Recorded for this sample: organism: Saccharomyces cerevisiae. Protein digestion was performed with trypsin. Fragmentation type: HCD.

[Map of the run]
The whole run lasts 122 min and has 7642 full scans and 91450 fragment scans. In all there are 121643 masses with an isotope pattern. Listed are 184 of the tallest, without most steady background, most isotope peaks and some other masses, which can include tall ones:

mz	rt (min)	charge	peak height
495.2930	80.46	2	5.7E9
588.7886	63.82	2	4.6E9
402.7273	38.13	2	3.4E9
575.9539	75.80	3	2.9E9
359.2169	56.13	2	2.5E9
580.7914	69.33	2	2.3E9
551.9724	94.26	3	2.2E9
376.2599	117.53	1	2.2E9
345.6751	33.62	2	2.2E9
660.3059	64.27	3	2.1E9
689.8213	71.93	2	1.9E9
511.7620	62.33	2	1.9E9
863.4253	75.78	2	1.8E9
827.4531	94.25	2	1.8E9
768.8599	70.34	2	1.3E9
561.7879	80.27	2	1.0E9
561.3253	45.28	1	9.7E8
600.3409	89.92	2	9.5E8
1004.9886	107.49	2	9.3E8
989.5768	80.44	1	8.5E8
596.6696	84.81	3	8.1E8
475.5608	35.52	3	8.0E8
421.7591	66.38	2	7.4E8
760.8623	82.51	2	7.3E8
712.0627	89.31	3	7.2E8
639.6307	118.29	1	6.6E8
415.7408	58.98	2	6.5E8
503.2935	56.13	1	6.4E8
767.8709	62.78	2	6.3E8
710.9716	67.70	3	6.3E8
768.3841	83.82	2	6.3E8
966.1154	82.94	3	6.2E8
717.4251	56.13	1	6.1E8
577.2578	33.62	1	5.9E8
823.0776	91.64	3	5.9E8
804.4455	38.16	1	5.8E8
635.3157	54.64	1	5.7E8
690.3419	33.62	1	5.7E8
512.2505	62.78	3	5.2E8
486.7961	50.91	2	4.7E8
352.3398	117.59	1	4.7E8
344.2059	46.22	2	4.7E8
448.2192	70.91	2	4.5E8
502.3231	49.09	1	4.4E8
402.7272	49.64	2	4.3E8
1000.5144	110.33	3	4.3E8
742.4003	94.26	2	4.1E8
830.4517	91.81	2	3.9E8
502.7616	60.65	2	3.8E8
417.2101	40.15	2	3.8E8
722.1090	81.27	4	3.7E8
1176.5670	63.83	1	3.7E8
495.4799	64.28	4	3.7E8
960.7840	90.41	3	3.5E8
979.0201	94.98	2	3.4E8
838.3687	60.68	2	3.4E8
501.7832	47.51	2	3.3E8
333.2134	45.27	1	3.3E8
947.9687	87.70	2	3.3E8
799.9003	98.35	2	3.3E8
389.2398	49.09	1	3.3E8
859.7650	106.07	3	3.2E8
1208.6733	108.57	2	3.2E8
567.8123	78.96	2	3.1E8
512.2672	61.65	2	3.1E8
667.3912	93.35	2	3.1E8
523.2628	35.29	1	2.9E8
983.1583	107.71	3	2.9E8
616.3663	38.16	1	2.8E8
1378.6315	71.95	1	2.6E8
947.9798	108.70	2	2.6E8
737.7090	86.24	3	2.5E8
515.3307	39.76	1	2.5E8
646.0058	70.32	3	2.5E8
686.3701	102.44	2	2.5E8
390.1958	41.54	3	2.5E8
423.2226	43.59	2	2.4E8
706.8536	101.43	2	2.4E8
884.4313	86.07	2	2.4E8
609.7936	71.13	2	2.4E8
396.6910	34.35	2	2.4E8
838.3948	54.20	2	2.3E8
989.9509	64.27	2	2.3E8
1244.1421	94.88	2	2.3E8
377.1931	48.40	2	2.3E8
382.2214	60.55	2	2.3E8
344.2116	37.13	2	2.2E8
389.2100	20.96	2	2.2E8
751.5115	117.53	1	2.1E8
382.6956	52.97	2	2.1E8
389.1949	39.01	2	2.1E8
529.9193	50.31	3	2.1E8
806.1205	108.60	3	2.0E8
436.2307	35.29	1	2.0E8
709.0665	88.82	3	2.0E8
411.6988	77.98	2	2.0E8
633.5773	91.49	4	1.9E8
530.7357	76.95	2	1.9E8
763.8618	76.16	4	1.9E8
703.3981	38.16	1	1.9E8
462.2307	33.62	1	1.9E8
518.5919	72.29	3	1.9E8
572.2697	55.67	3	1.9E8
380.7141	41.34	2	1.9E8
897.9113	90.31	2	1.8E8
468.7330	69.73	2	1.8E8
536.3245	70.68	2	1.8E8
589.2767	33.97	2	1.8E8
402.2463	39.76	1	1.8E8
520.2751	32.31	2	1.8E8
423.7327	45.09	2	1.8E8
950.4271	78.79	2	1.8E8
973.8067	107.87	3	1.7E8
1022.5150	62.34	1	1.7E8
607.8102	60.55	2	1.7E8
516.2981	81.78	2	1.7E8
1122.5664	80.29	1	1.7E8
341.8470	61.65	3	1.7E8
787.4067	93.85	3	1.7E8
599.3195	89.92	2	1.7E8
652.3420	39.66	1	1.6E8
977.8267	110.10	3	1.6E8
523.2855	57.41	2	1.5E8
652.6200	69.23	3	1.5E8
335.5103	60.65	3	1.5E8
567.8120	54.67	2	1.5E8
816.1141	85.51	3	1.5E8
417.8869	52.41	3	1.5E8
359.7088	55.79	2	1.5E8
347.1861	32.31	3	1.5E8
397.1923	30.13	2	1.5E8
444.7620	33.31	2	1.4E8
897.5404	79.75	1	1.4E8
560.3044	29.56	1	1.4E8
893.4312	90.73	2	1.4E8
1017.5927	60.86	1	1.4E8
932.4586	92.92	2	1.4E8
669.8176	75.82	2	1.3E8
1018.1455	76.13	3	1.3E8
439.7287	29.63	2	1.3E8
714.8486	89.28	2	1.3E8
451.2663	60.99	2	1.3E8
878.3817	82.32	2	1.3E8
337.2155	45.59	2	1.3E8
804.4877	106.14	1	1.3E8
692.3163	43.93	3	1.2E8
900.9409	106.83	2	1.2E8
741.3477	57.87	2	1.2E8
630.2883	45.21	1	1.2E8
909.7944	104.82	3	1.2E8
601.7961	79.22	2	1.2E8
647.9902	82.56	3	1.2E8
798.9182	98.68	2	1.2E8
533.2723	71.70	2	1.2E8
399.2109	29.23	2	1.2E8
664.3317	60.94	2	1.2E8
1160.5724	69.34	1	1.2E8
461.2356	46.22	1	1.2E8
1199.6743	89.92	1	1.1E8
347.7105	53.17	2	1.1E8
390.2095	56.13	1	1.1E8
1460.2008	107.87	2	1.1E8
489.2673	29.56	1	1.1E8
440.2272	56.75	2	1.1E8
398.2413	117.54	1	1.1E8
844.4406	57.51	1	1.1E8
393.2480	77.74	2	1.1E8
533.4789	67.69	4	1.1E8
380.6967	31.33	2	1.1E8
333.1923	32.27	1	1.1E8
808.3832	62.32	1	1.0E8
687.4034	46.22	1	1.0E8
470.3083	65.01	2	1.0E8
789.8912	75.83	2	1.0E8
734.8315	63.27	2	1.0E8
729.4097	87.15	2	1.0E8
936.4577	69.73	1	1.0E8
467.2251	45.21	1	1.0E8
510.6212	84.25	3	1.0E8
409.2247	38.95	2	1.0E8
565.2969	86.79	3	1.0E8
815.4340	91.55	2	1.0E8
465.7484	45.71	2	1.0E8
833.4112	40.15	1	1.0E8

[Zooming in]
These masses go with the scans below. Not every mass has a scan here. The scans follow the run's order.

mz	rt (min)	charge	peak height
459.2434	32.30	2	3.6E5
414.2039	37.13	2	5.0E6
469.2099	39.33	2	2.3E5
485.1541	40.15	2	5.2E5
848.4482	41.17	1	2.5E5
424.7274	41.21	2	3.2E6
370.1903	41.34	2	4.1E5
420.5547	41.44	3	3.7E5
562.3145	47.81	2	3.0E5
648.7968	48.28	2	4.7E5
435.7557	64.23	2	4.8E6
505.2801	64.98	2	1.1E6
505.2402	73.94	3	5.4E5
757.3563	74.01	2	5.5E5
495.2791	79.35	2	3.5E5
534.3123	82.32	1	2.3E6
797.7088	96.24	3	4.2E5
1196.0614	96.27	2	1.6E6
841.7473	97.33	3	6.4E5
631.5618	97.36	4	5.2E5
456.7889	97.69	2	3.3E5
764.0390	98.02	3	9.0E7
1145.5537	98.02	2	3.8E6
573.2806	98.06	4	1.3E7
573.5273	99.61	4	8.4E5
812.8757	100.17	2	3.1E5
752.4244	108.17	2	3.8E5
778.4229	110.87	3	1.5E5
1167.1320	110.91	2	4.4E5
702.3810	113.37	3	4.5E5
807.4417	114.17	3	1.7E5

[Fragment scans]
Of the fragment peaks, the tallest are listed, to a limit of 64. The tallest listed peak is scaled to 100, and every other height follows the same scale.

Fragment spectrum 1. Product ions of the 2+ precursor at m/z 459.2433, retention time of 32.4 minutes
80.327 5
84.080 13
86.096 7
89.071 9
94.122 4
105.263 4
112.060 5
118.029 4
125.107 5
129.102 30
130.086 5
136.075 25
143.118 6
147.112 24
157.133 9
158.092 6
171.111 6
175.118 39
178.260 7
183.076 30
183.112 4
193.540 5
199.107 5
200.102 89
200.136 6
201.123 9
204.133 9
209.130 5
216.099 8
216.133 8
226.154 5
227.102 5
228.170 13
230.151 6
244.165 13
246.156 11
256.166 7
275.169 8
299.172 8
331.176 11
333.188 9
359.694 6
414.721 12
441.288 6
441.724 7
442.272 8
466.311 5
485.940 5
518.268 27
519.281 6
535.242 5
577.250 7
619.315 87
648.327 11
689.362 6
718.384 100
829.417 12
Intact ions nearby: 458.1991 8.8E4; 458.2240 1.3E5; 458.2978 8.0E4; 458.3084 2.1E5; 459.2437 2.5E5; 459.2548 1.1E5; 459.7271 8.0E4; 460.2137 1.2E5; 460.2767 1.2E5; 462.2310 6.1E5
Peak annotations: y1 (175.118); y2 (246.156); y3 (333.188); y5 (518.268); y6 (619.315); y7 (718.384); y7^2 (359.694); b2 (200.102); b3 (299.172); y1-NH3 (158.092); y8-NH3 (829.417); y8-H2O^2 (414.721); b2-NH3 (183.076); int VT-H2O (183.112); int VT (201.123); int QS (216.099)
Peptide candidates:
#1 AQVTGQSAR [0.99]

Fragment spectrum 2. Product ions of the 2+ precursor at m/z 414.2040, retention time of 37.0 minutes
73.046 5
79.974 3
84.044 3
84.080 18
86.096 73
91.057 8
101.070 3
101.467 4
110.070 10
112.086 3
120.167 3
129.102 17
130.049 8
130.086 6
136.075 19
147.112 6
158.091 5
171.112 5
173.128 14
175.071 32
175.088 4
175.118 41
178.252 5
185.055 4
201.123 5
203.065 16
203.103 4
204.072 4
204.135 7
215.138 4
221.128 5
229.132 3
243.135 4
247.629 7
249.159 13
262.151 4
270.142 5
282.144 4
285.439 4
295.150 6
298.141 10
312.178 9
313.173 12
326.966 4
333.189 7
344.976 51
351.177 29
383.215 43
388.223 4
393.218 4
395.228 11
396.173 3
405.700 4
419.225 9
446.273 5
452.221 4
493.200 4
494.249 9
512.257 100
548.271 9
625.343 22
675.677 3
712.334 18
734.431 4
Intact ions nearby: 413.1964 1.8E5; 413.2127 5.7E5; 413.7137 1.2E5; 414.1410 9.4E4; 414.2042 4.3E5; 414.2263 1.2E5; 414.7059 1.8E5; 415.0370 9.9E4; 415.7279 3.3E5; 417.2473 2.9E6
Peak annotations: y1 (175.118); y2 (312.178); y3 (383.215); y4 (512.257); y5 (625.343); y5^2 (313.173); b2 (203.065); y1-NH3 (158.091); y2-NH3 (295.150); y4-H2O (494.249); y4-H2O^2 (247.629); b2-H2O (185.055); b3-H2O (298.141); a2 (175.071); int SI-CO (173.128); int SI (201.123); int IE-CO (215.138); int IE (243.135); imm E-H2O (84.044); imm L/I (86.096); imm H (110.070); imm R-NH3 (112.086)
Peptide candidates:
#1 DSIEAHR [0.99]

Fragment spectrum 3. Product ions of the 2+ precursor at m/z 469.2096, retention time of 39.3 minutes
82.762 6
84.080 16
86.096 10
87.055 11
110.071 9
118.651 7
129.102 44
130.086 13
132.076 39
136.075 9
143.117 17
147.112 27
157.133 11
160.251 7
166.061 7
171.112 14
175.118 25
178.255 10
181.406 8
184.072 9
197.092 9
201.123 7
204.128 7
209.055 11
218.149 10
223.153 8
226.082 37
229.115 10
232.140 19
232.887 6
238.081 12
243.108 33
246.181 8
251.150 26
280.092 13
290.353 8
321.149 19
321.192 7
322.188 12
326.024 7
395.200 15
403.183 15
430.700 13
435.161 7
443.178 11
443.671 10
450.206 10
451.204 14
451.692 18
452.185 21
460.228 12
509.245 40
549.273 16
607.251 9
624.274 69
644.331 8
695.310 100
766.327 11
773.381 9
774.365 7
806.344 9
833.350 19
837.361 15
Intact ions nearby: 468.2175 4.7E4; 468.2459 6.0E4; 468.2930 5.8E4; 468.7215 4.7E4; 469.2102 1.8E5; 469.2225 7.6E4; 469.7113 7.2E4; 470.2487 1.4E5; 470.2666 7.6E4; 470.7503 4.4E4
Peak annotations: y1 (175.118); y2 (232.140); y3 (395.200); y4 (509.245); y5 (624.274); y6 (695.310); b2 (243.108); y5-NH3 (607.251); y7-NH3 (806.344); y7-H2O^2 (403.183); b2-NH3 (226.082); a1 (87.055); imm Y (136.075)
Peptide candidates:
#1 NQADNYGR [0.99]

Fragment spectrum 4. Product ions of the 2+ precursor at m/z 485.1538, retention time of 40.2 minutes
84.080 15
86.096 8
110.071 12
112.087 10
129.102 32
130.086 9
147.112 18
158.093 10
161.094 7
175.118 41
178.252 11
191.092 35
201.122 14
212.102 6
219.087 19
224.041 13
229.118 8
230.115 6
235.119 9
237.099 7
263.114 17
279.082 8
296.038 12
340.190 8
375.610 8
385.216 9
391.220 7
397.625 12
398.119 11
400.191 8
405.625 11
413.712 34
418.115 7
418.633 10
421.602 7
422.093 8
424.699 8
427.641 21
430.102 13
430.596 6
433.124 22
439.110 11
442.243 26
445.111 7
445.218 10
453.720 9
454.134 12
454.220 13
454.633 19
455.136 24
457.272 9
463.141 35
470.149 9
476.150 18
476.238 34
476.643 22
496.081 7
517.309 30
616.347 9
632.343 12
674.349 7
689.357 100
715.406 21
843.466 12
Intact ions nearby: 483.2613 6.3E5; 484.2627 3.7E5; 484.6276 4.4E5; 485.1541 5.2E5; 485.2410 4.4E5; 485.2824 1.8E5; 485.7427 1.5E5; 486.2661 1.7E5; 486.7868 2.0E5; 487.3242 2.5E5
Peak annotations: no ion series assigned
Peptide candidates: unknown

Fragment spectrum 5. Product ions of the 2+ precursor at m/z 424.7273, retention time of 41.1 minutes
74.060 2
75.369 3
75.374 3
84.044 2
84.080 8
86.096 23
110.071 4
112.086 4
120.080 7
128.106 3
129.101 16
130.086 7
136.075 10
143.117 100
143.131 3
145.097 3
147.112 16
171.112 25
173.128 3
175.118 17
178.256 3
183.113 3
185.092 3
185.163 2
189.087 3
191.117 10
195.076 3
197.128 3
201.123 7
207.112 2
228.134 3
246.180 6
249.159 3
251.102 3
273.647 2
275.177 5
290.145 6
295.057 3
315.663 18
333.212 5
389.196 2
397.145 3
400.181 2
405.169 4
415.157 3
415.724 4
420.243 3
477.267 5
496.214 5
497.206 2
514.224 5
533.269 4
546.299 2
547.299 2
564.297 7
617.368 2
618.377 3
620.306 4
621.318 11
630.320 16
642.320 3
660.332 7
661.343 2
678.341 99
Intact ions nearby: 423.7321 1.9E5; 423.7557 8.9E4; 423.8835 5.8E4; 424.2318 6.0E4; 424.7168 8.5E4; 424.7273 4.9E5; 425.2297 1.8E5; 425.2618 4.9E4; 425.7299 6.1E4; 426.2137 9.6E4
Peak annotations: y1 (147.112); y2 (246.180); y3 (333.212); y4 (420.243); y5 (477.267); y6 (564.297); y7 (621.318); y8 (678.341); b2 (171.112); b3 (228.134); y1-H2O (129.101); y1-NH3 (130.086); y6-H2O^2 (273.647); y8-H2O (660.332); a2 (143.117); prec-H2O^2 (415.724); imm K-NH3 (84.080); imm L/I (86.096)
Peptide candidates:
#1 GLGGSGSSVK [0.99]

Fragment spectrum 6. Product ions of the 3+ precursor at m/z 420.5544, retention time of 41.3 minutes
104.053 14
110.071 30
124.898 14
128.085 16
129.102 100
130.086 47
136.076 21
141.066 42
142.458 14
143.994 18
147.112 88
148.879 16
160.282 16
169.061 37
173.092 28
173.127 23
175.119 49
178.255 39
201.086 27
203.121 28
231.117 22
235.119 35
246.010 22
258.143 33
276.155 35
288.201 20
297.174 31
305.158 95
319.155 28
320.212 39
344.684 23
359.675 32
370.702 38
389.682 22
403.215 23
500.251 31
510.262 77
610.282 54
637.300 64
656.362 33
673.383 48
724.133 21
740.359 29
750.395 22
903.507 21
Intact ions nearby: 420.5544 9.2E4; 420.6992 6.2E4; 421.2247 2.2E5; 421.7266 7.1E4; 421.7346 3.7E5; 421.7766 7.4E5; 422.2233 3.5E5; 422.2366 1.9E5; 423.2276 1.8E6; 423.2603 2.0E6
Peak annotations: y1 (147.112); y2 (276.155); y4 (510.262); b4 (500.251); b5 (637.300); b5^2 (319.155); b6 (750.395); y1-H2O (129.102); y1-NH3 (130.086); y2-H2O (258.143); imm H (110.071)
Peptide candidates:
#1 LRDDHLPHEK [0.90]

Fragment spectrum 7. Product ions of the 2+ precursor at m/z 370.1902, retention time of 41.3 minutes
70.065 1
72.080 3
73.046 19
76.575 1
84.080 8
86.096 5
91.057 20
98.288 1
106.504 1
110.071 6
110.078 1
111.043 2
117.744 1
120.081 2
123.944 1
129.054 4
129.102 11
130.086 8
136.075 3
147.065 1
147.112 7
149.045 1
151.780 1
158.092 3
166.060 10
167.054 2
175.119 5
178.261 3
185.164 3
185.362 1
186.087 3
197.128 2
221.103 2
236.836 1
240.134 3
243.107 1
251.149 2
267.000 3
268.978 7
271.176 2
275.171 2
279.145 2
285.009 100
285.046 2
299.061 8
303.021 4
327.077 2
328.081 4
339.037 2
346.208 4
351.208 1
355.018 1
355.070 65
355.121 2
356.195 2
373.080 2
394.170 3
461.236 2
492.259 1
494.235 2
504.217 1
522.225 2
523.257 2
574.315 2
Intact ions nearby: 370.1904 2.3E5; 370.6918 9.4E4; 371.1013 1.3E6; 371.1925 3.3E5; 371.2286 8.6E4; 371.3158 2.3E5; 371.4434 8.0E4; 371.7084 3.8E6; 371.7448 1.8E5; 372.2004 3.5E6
Peak annotations: y1 (147.112); y3 (275.171); y4 (346.208); y5 (461.236); y6 (574.315); b1 (166.060); b2 (279.145); b3 (394.170); b5 (522.225); y1-H2O (129.102); y1-NH3 (130.086); b5-H2O (504.217); a2 (251.149); a5 (494.235); imm K-NH3 (84.080); imm L/I (86.096); imm H (110.071)
Peptide candidates:
#1 (fo)-HIDAGAK [0.40]

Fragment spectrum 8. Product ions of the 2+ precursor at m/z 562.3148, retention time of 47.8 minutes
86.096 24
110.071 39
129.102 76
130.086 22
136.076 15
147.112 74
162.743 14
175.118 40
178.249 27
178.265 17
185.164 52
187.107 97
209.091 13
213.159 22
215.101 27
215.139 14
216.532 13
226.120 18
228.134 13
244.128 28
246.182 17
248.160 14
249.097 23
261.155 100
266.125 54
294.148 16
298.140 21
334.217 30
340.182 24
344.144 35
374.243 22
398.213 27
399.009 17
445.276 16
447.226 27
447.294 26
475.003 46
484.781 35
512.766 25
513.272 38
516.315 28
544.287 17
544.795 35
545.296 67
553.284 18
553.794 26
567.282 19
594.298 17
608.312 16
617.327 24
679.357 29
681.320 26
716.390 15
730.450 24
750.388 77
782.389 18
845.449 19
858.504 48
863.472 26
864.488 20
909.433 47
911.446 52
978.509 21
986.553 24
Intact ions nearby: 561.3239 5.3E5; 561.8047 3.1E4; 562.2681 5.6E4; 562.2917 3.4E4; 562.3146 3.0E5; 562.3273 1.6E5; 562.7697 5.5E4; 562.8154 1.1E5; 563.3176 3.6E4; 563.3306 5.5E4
Peak annotations: y1 (147.112); y2 (261.155); y3 (374.243); y4 (445.276); y5 (516.315); y7 (730.450); y8 (858.504); y9 (986.553); b2 (266.125); b5 (608.312); b6 (679.357); b6^2 (340.182); b7 (750.388); b8 (863.472); y1-H2O (129.102); y1-NH3 (130.086); y2-NH3 (244.128); y9-H2O^2 (484.781); b2-NH3 (249.097); b8-H2O (845.449); prec-NH3^2 (553.794); imm L/I (86.096); imm H (110.071)
Peptide candidates:
#1 HQQTIAAINK [0.99]

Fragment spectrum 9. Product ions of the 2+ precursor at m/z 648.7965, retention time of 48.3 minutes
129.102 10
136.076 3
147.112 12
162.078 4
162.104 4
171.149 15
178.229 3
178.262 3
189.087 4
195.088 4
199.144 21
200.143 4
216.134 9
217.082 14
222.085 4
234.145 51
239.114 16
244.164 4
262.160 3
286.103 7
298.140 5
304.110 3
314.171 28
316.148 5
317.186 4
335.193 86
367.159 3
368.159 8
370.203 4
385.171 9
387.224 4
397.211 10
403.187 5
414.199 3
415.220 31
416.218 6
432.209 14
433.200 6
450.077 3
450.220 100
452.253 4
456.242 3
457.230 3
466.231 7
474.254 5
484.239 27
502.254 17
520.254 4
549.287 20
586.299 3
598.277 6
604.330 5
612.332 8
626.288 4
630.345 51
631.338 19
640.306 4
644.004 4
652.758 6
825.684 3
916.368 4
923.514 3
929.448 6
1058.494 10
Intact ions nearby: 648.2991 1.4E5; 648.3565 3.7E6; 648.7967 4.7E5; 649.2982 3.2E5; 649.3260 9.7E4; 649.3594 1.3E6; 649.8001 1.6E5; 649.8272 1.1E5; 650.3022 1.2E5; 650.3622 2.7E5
Peak annotations: y1 (147.112); y4 (452.253); y8 (929.448); y9 (1058.494); y10^2 (598.277); b2 (239.114); b3 (368.159); b8 (916.368); y1-H2O (129.102); imm Y (136.076)
Peptide candidates:
#1 THEYQADAYAK [0.90]

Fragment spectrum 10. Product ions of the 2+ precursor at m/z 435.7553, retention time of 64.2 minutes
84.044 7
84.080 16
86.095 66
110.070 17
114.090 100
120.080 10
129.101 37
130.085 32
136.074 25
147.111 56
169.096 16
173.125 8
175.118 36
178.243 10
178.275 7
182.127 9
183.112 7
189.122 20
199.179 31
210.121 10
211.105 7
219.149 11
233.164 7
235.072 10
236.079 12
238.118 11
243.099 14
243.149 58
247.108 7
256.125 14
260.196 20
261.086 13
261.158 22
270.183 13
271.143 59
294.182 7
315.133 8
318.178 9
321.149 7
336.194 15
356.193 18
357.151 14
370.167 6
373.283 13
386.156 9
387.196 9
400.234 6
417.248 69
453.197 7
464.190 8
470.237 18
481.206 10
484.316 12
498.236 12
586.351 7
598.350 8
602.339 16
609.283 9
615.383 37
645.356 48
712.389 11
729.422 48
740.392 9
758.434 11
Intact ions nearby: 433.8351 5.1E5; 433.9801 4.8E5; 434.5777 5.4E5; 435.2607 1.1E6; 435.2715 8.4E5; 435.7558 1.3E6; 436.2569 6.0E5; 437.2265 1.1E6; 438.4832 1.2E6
Peak annotations: y1 (147.111); y2 (260.196); y3 (373.283); y5 (615.383); y6 (729.422); b2 (256.125); b3 (370.167); b4 (498.236); y1-H2O (129.101); y1-NH3 (130.085); y4-NH3 (484.316); y5-NH3 (598.350); y6-NH3 (712.389); b2-H2O (238.118); b4-NH3 (481.206); a1 (114.090); a4 (470.237); int NQL (356.193); int NNQ (357.151); imm Q-NH3 (84.044); imm K-NH3 (84.080); imm L/I (86.095)
Peptide candidates:
#1 (ac)-VNNQLIK [0.80]

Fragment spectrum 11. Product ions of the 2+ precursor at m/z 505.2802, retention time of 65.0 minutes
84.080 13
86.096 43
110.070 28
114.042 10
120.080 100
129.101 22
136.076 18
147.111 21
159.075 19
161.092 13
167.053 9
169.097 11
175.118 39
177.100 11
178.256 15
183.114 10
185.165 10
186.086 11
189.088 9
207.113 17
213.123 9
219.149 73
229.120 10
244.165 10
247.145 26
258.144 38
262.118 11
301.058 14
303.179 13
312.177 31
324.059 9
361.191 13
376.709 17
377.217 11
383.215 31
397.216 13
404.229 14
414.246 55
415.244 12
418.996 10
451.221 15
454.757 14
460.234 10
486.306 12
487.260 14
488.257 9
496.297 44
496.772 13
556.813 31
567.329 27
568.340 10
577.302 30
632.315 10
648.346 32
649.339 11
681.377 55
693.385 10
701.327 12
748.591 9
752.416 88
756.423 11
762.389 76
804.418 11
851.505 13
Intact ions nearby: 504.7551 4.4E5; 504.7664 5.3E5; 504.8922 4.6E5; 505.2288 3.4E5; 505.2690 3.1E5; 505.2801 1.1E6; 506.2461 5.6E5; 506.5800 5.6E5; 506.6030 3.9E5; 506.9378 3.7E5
Peak annotations: y1 (175.118); y2 (312.177); y3 (383.215); y4 (496.297); y5 (567.329); y6 (681.377); y7 (752.416); y7^2 (376.709); y9^2 (454.757); b2 (159.075); b3 (258.144); prec-NH3^2 (496.772); imm L/I (86.096); imm H (110.070)
Peptide candidates:
#1 TGVANALAHR [0.99]

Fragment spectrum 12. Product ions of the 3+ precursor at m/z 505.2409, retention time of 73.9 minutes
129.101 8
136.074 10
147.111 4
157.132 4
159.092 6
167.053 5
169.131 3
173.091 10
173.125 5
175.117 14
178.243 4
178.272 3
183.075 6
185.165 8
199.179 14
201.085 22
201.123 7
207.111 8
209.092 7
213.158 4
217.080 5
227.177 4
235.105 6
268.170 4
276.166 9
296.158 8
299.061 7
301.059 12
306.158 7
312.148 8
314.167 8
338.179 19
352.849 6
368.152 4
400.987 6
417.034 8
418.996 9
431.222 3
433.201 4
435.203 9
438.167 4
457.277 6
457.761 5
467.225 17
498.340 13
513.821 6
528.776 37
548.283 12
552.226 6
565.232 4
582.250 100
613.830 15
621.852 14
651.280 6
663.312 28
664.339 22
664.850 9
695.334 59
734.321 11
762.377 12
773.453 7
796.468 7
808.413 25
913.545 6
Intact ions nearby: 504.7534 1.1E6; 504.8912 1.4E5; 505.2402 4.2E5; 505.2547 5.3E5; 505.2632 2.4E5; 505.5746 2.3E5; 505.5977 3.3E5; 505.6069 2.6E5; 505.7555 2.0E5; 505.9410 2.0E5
Peak annotations: y1 (175.117); y2 (306.158); y3 (435.203); y4 (548.283); y5 (663.312); y6 (762.377); b4 (438.167); b5 (552.226); b6 (651.280); b7-H2O (734.321); b7-NH3^2 (368.152)
Peptide candidates:
#1 DNAHNVTVDLEMR [0.99]
Probably mixed in: EALIDEYR/2 at m/z 504.75, with b2 (201.085); b3 (314.167); y2 (338.179); y3 (467.225); y4 (582.250); y5 (695.334); y6 (808.413)

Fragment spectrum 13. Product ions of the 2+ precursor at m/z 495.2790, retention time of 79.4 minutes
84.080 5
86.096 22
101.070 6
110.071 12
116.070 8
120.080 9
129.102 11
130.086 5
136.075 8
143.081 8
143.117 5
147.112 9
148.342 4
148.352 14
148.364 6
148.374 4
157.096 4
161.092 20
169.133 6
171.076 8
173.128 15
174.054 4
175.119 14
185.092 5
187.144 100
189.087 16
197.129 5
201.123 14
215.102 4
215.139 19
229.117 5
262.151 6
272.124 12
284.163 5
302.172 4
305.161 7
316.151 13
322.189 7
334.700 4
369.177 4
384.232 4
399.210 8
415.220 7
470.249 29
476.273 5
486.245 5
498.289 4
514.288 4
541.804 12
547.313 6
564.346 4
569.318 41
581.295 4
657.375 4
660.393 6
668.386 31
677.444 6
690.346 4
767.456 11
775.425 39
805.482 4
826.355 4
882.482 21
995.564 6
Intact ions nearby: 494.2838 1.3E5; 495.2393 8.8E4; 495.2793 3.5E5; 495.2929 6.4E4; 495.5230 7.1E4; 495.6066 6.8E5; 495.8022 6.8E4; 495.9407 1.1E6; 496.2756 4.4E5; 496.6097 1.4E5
Peak annotations: y1 (147.112); y4 (476.273); y5 (547.313); y6 (660.393); y7 (775.425); b2 (215.139); b5 (514.288); y1-H2O (129.102); y1-NH3 (130.086); y6-NH3^2 (322.189); b2-H2O (197.129); a2 (187.144); a3 (302.172); imm K-NH3 (84.080); imm L/I (86.096)
Peptide candidates:
#1 TIDLASIEK [0.99]
Probably mixed in: TSTISLDVVVAHSR/3 at m/z 495.61, with y1 (175.119); b2 (189.087); y2 (262.151); y3 (399.210); y4 (470.249); y5 (569.318); y6 (668.386); y7 (767.456); y8 (882.482); y9 (995.564)

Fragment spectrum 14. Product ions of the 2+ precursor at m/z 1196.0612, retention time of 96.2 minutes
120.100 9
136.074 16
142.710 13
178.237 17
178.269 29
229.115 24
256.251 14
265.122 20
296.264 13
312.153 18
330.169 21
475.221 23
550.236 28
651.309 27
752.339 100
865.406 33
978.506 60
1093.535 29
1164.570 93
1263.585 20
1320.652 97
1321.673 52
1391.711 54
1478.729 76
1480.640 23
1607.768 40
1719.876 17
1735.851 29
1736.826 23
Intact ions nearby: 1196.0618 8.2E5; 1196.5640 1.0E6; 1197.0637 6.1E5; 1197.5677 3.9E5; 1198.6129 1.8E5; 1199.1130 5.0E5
Peak annotations: y5 (550.236); y7 (752.339); y8 (865.406); y9 (978.506); y10 (1093.535); y11 (1164.570); y13 (1320.652); y14 (1391.711); y15 (1478.729); y16 (1607.768); y17 (1735.851); b2 (229.115); b3 (330.169); b3-H2O (312.153); b4-H2O (475.221); imm Y (136.074)
Peptide candidates:
#1 VETYYQESAGVADLITTC[+71.0371]SGGR [0.90]

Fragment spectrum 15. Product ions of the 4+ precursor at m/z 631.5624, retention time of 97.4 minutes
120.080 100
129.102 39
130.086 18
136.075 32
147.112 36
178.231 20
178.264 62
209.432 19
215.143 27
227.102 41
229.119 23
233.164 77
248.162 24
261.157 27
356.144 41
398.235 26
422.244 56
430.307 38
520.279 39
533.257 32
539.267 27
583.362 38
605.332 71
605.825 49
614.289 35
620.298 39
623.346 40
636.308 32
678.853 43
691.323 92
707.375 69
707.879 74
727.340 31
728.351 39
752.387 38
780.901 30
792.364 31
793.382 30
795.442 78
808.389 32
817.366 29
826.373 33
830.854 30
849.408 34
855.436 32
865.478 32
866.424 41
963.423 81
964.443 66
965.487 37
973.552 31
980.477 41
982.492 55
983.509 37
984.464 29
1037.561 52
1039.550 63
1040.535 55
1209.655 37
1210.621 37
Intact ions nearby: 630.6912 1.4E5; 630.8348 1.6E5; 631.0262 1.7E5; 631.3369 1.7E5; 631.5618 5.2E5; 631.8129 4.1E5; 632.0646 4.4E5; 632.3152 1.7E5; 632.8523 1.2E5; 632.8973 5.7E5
Peak annotations: y1 (147.112); y4 (430.307); y7^2 (398.235); y9 (1039.550); y9^2 (520.279); y11 (1209.655); y11^2 (605.332); y12^2 (678.853); y13^2 (707.375); y14^2 (780.901); y16^2 (866.424); b4 (533.257); b6 (691.323); b7 (792.364); b9 (963.423); y1-H2O (129.102); y1-NH3 (130.086); imm F (120.080); y13^2 13C (707.879)
Peptide candidates:
#1 DRNFSATGNFGFGIDEHIDLGIK [0.99]

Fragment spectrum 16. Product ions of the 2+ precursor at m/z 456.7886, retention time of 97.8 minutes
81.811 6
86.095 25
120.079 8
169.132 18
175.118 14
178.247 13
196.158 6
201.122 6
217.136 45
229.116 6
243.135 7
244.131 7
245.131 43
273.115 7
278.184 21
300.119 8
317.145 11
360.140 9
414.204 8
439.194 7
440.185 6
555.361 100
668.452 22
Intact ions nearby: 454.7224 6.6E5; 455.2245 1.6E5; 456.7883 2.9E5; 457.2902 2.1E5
Peak annotations: y1 (175.118); y5 (555.361); y5^2 (278.184); y6 (668.452); b2 (244.131); imm L/I (86.095)
Peptide candidates:
#1 DKLIPLGR at M+1 [0.45]

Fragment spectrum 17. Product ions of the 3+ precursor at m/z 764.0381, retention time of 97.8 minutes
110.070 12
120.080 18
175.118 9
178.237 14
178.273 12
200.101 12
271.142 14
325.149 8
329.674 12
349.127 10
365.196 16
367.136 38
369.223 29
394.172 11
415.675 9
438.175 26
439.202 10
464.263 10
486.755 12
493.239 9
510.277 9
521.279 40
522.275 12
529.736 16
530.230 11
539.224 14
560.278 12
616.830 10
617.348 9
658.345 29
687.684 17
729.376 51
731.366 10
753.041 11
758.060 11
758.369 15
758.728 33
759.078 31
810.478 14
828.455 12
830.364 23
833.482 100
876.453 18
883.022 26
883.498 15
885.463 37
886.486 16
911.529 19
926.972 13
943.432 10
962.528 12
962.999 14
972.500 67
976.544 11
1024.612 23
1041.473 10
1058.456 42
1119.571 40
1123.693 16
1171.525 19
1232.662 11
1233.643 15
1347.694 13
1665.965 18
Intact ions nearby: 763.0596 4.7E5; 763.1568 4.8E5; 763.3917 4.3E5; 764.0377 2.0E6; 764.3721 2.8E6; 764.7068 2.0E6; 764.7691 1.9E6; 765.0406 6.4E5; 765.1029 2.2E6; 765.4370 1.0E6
Peak annotations: y1 (175.118); y4 (464.263); y5 (521.279); y6 (658.345); y6^2 (329.674); y7 (729.376); y7^2 (365.196); y8 (828.455); y9 (885.463); y10 (972.500); y10^2 (486.755); y11 (1119.571); y11^2 (560.278); y12 (1232.662); y12^2 (616.830); y13 (1347.694); y16^2 (876.453); y17^2 (926.972); y19^3 (687.684); b3 (367.136); b4 (438.175); b5 (539.224); b7^2 (415.675); b8 (943.432); b9 (1058.456); b9^2 (529.736); b10 (1171.525); b3-H2O (349.127); prec-NH3^3 (758.369); imm H (110.070); imm F (120.080)
Peptide candidates:
#1 DNHATYQLDLFSGVAHGFAAR [0.99]

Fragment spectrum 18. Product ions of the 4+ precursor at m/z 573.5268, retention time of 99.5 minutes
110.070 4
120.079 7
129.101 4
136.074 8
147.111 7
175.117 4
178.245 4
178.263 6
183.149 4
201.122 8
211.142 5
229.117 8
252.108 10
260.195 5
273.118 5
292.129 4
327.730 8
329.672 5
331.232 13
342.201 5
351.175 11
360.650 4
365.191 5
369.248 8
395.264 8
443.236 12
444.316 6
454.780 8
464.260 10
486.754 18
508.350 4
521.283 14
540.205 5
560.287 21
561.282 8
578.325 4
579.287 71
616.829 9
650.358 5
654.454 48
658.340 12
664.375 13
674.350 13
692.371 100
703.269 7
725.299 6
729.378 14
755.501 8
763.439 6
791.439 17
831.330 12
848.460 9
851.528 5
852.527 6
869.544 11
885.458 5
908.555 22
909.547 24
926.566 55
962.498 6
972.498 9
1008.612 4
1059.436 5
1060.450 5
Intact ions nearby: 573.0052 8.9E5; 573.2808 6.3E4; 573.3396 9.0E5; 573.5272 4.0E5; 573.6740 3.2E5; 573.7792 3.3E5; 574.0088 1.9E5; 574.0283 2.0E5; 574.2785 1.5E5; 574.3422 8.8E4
Against scan 17, this peptide measures about 0.99 Da heavier. The peaks in common include scan 17's y6^2, y7, y7^2, y9, y10, y10^2, y11^2 and y12^2. Shifted by that mass: that scan's b5 to 540.205, b9 to 1059.436.
Peak annotations: y1 (175.117); y4 (464.260); y5 (521.283); y6 (658.340); y6^2 (329.672); y7 (729.378); y7^2 (365.191); y9 (885.458); y9^2 (443.236); y10 (972.498); y10^2 (486.754); y11^2 (560.287); y12^2 (616.829); y13^2 (674.350); y18^2 (962.498); b5 (540.205); b6 (703.269); b7 (831.330); b9 (1059.436); int FSG (292.129); int LDL (342.201); imm H (110.070); imm F (120.079); imm Y (136.074)
Peptide candidates:
#1 DN(deam)HATYQLDLFSGVAHGFAAR [0.95]

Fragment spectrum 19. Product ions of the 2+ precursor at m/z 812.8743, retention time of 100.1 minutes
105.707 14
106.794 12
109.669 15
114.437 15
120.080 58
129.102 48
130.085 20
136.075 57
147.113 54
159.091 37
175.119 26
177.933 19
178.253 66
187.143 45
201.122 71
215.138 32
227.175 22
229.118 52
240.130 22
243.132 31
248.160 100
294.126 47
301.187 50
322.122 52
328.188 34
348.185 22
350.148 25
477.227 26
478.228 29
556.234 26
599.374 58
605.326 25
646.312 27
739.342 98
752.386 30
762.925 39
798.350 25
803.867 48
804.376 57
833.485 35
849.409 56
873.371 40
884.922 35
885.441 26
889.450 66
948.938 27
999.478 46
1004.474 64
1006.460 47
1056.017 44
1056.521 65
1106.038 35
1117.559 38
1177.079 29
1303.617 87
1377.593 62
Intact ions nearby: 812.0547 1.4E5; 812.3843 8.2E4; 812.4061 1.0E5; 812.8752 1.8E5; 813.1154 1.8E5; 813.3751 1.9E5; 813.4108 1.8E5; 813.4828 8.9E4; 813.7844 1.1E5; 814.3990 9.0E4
Peak annotations: y1 (147.113); y2 (248.160); y4 (477.227); y5 (605.326); y6 (752.386); y7 (889.450); y8 (1004.474); y9 (1117.559); y11 (1303.617); y12^2 (739.342); b2 (322.122); b7 (873.371); b11 (1377.593); y1-H2O (129.102); y1-NH3 (130.085); a2 (294.126); prec-H2O^2 (803.867); prec-NH3^2 (804.376); int ID-CO (201.122); int EI-CO (215.138); int ID (229.118); int EI (243.132); imm F (120.080)
Peptide candidates:
#1 FC[+71.0371]GEIDHFKNDTK [0.90]

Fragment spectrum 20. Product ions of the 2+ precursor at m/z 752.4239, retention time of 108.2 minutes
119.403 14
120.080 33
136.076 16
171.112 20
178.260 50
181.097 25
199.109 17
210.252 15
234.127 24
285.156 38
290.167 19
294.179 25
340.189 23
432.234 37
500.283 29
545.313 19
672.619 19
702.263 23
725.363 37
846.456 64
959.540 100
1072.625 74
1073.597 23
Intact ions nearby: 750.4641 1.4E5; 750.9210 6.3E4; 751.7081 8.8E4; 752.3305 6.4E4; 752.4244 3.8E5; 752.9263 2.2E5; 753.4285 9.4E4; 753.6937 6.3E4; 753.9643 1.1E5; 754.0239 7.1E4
Peak annotations: y8 (846.456); y9 (959.540); b2 (171.112); b3 (285.156); b5 (545.313); b10 (1072.625); imm F (120.080)
Peptide candidates:
#1 GLNFIISDVIEGVK [0.90]

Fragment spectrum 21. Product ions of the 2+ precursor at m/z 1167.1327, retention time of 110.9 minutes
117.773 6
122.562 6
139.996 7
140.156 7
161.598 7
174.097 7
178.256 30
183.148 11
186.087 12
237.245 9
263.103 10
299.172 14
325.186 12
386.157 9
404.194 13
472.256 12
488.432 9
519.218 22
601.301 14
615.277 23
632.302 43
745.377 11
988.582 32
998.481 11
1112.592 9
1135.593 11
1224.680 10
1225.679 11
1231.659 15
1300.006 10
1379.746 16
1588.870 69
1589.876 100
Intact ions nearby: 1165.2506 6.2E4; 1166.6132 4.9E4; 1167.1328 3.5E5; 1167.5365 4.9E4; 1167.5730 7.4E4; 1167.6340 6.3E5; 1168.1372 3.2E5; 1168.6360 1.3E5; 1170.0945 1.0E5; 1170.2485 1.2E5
Peak annotations: y9 (988.582); y11 (1231.659); y14 (1588.870); b2 (186.087); b3 (299.172); b6 (632.302); b7 (745.377); b6-NH3 (615.277); int PLFN (472.256); int PLFNE (601.301); y14 13C (1589.876)
Peptide candidates:
#1 NAIDFAIPLFNEPQTALLFAK [0.90]

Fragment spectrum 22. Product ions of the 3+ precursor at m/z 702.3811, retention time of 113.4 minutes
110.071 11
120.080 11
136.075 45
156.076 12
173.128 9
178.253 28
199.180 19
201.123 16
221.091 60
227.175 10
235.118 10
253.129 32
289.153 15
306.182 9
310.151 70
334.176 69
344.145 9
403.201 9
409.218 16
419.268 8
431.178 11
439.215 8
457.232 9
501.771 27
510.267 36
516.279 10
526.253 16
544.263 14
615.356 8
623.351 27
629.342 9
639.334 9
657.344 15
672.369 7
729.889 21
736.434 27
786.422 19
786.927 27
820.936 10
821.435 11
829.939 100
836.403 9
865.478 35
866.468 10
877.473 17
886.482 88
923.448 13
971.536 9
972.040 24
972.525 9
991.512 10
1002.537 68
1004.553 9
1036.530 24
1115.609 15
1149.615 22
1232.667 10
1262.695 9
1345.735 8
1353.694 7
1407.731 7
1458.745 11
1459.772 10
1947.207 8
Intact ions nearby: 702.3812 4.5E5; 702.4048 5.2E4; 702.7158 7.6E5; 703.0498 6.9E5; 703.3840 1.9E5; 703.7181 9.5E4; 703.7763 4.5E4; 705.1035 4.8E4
Peak annotations: y1 (156.076); y2 (253.129); y3 (310.151); y4 (409.218); y5 (510.267); y6 (623.351); y7 (736.434); y8 (865.478); y9 (1002.537); y9^2 (501.771); y12^2 (672.369); y13 (1458.745); y13^2 (729.889); y14^2 (786.422); y15^2 (829.939); y16^2 (886.482); y18^2 (971.536); b2 (221.091); b3 (334.176); y2-H2O (235.118); y15-H2O^2 (820.936); y16-H2O^2 (877.473); b5-H2O (516.279); a3 (306.182); int LS-CO (173.128); int IL-CO (199.180); int LS (201.123); int IL (227.175); int IDD (344.145); int SIDD (431.178); int IDDL (457.232); imm H (110.071); imm Y (136.075); y14^2 13C (786.927); y15-H2O^2 13C (821.435)
Peptide candidates:
#1 YGILSIDDLIHEIITVGPH [0.99]

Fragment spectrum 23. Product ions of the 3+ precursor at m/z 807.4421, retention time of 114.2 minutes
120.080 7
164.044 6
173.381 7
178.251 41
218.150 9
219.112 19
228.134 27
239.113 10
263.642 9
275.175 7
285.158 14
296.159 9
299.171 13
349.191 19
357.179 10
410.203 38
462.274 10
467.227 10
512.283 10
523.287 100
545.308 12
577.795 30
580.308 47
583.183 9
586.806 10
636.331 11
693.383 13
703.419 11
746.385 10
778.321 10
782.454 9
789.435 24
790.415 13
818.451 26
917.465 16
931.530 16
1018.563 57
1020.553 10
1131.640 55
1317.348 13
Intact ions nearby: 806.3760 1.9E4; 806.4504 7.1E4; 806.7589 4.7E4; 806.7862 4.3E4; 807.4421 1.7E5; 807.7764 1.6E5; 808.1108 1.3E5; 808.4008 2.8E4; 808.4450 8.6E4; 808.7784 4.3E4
Peak annotations: y2 (218.150); y3 (349.191); y4 (462.274); y6 (703.419); y7 (818.451); y8 (931.530); y9 (1018.563); y10 (1131.640); b2 (219.112); b5 (545.308); b9 (917.465); int NVA (285.158); int AIN (299.171); int IDQ (357.179); imm F (120.080)
Peptide candidates:
#1 FAINVATEAATTVLSIDQIIMAK [0.99]

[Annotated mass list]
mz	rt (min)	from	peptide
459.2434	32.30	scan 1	AQVTGQSAR
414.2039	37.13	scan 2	DSIEAHR
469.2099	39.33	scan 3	NQADNYGR
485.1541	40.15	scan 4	unknown
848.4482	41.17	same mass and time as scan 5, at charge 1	GLGGSGSSVK
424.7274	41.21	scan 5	GLGGSGSSVK
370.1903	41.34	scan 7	(fo)-HIDAGAK (only a guess)
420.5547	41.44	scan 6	LRDDHLPHEK
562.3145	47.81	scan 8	HQQTIAAINK
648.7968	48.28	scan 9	THEYQADAYAK
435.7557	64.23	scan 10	(ac)-VNNQLIK (uncertain)
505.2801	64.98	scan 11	TGVANALAHR
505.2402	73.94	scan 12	DNAHNVTVDLEMR
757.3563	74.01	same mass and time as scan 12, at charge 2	DNAHNVTVDLEMR
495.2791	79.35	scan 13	TIDLASIEK
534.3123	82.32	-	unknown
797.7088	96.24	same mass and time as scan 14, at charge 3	VETYYQESAGVADLITTC[+71.0371]SGGR
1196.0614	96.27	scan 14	VETYYQESAGVADLITTC[+71.0371]SGGR
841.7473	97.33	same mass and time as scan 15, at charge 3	DRNFSATGNFGFGIDEHIDLGIK
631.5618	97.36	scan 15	DRNFSATGNFGFGIDEHIDLGIK
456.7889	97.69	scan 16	DKLIPLGR at M+1 (only a guess)
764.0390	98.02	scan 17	DNHATYQLDLFSGVAHGFAAR
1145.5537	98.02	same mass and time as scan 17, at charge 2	DNHATYQLDLFSGVAHGFAAR
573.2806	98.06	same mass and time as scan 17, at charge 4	DNHATYQLDLFSGVAHGFAAR
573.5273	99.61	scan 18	DN(deam)HATYQLDLFSGVAHGFAAR
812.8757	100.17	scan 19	FC[+71.0371]GEIDHFKNDTK
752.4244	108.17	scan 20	GLNFIISDVIEGVK
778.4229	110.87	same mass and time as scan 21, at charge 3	NAIDFAIPLFNEPQTALLFAK
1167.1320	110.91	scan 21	NAIDFAIPLFNEPQTALLFAK
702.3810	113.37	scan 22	YGILSIDDLIHEIITVGPH
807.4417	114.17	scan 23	FAINVATEAATTVLSIDQIIMAK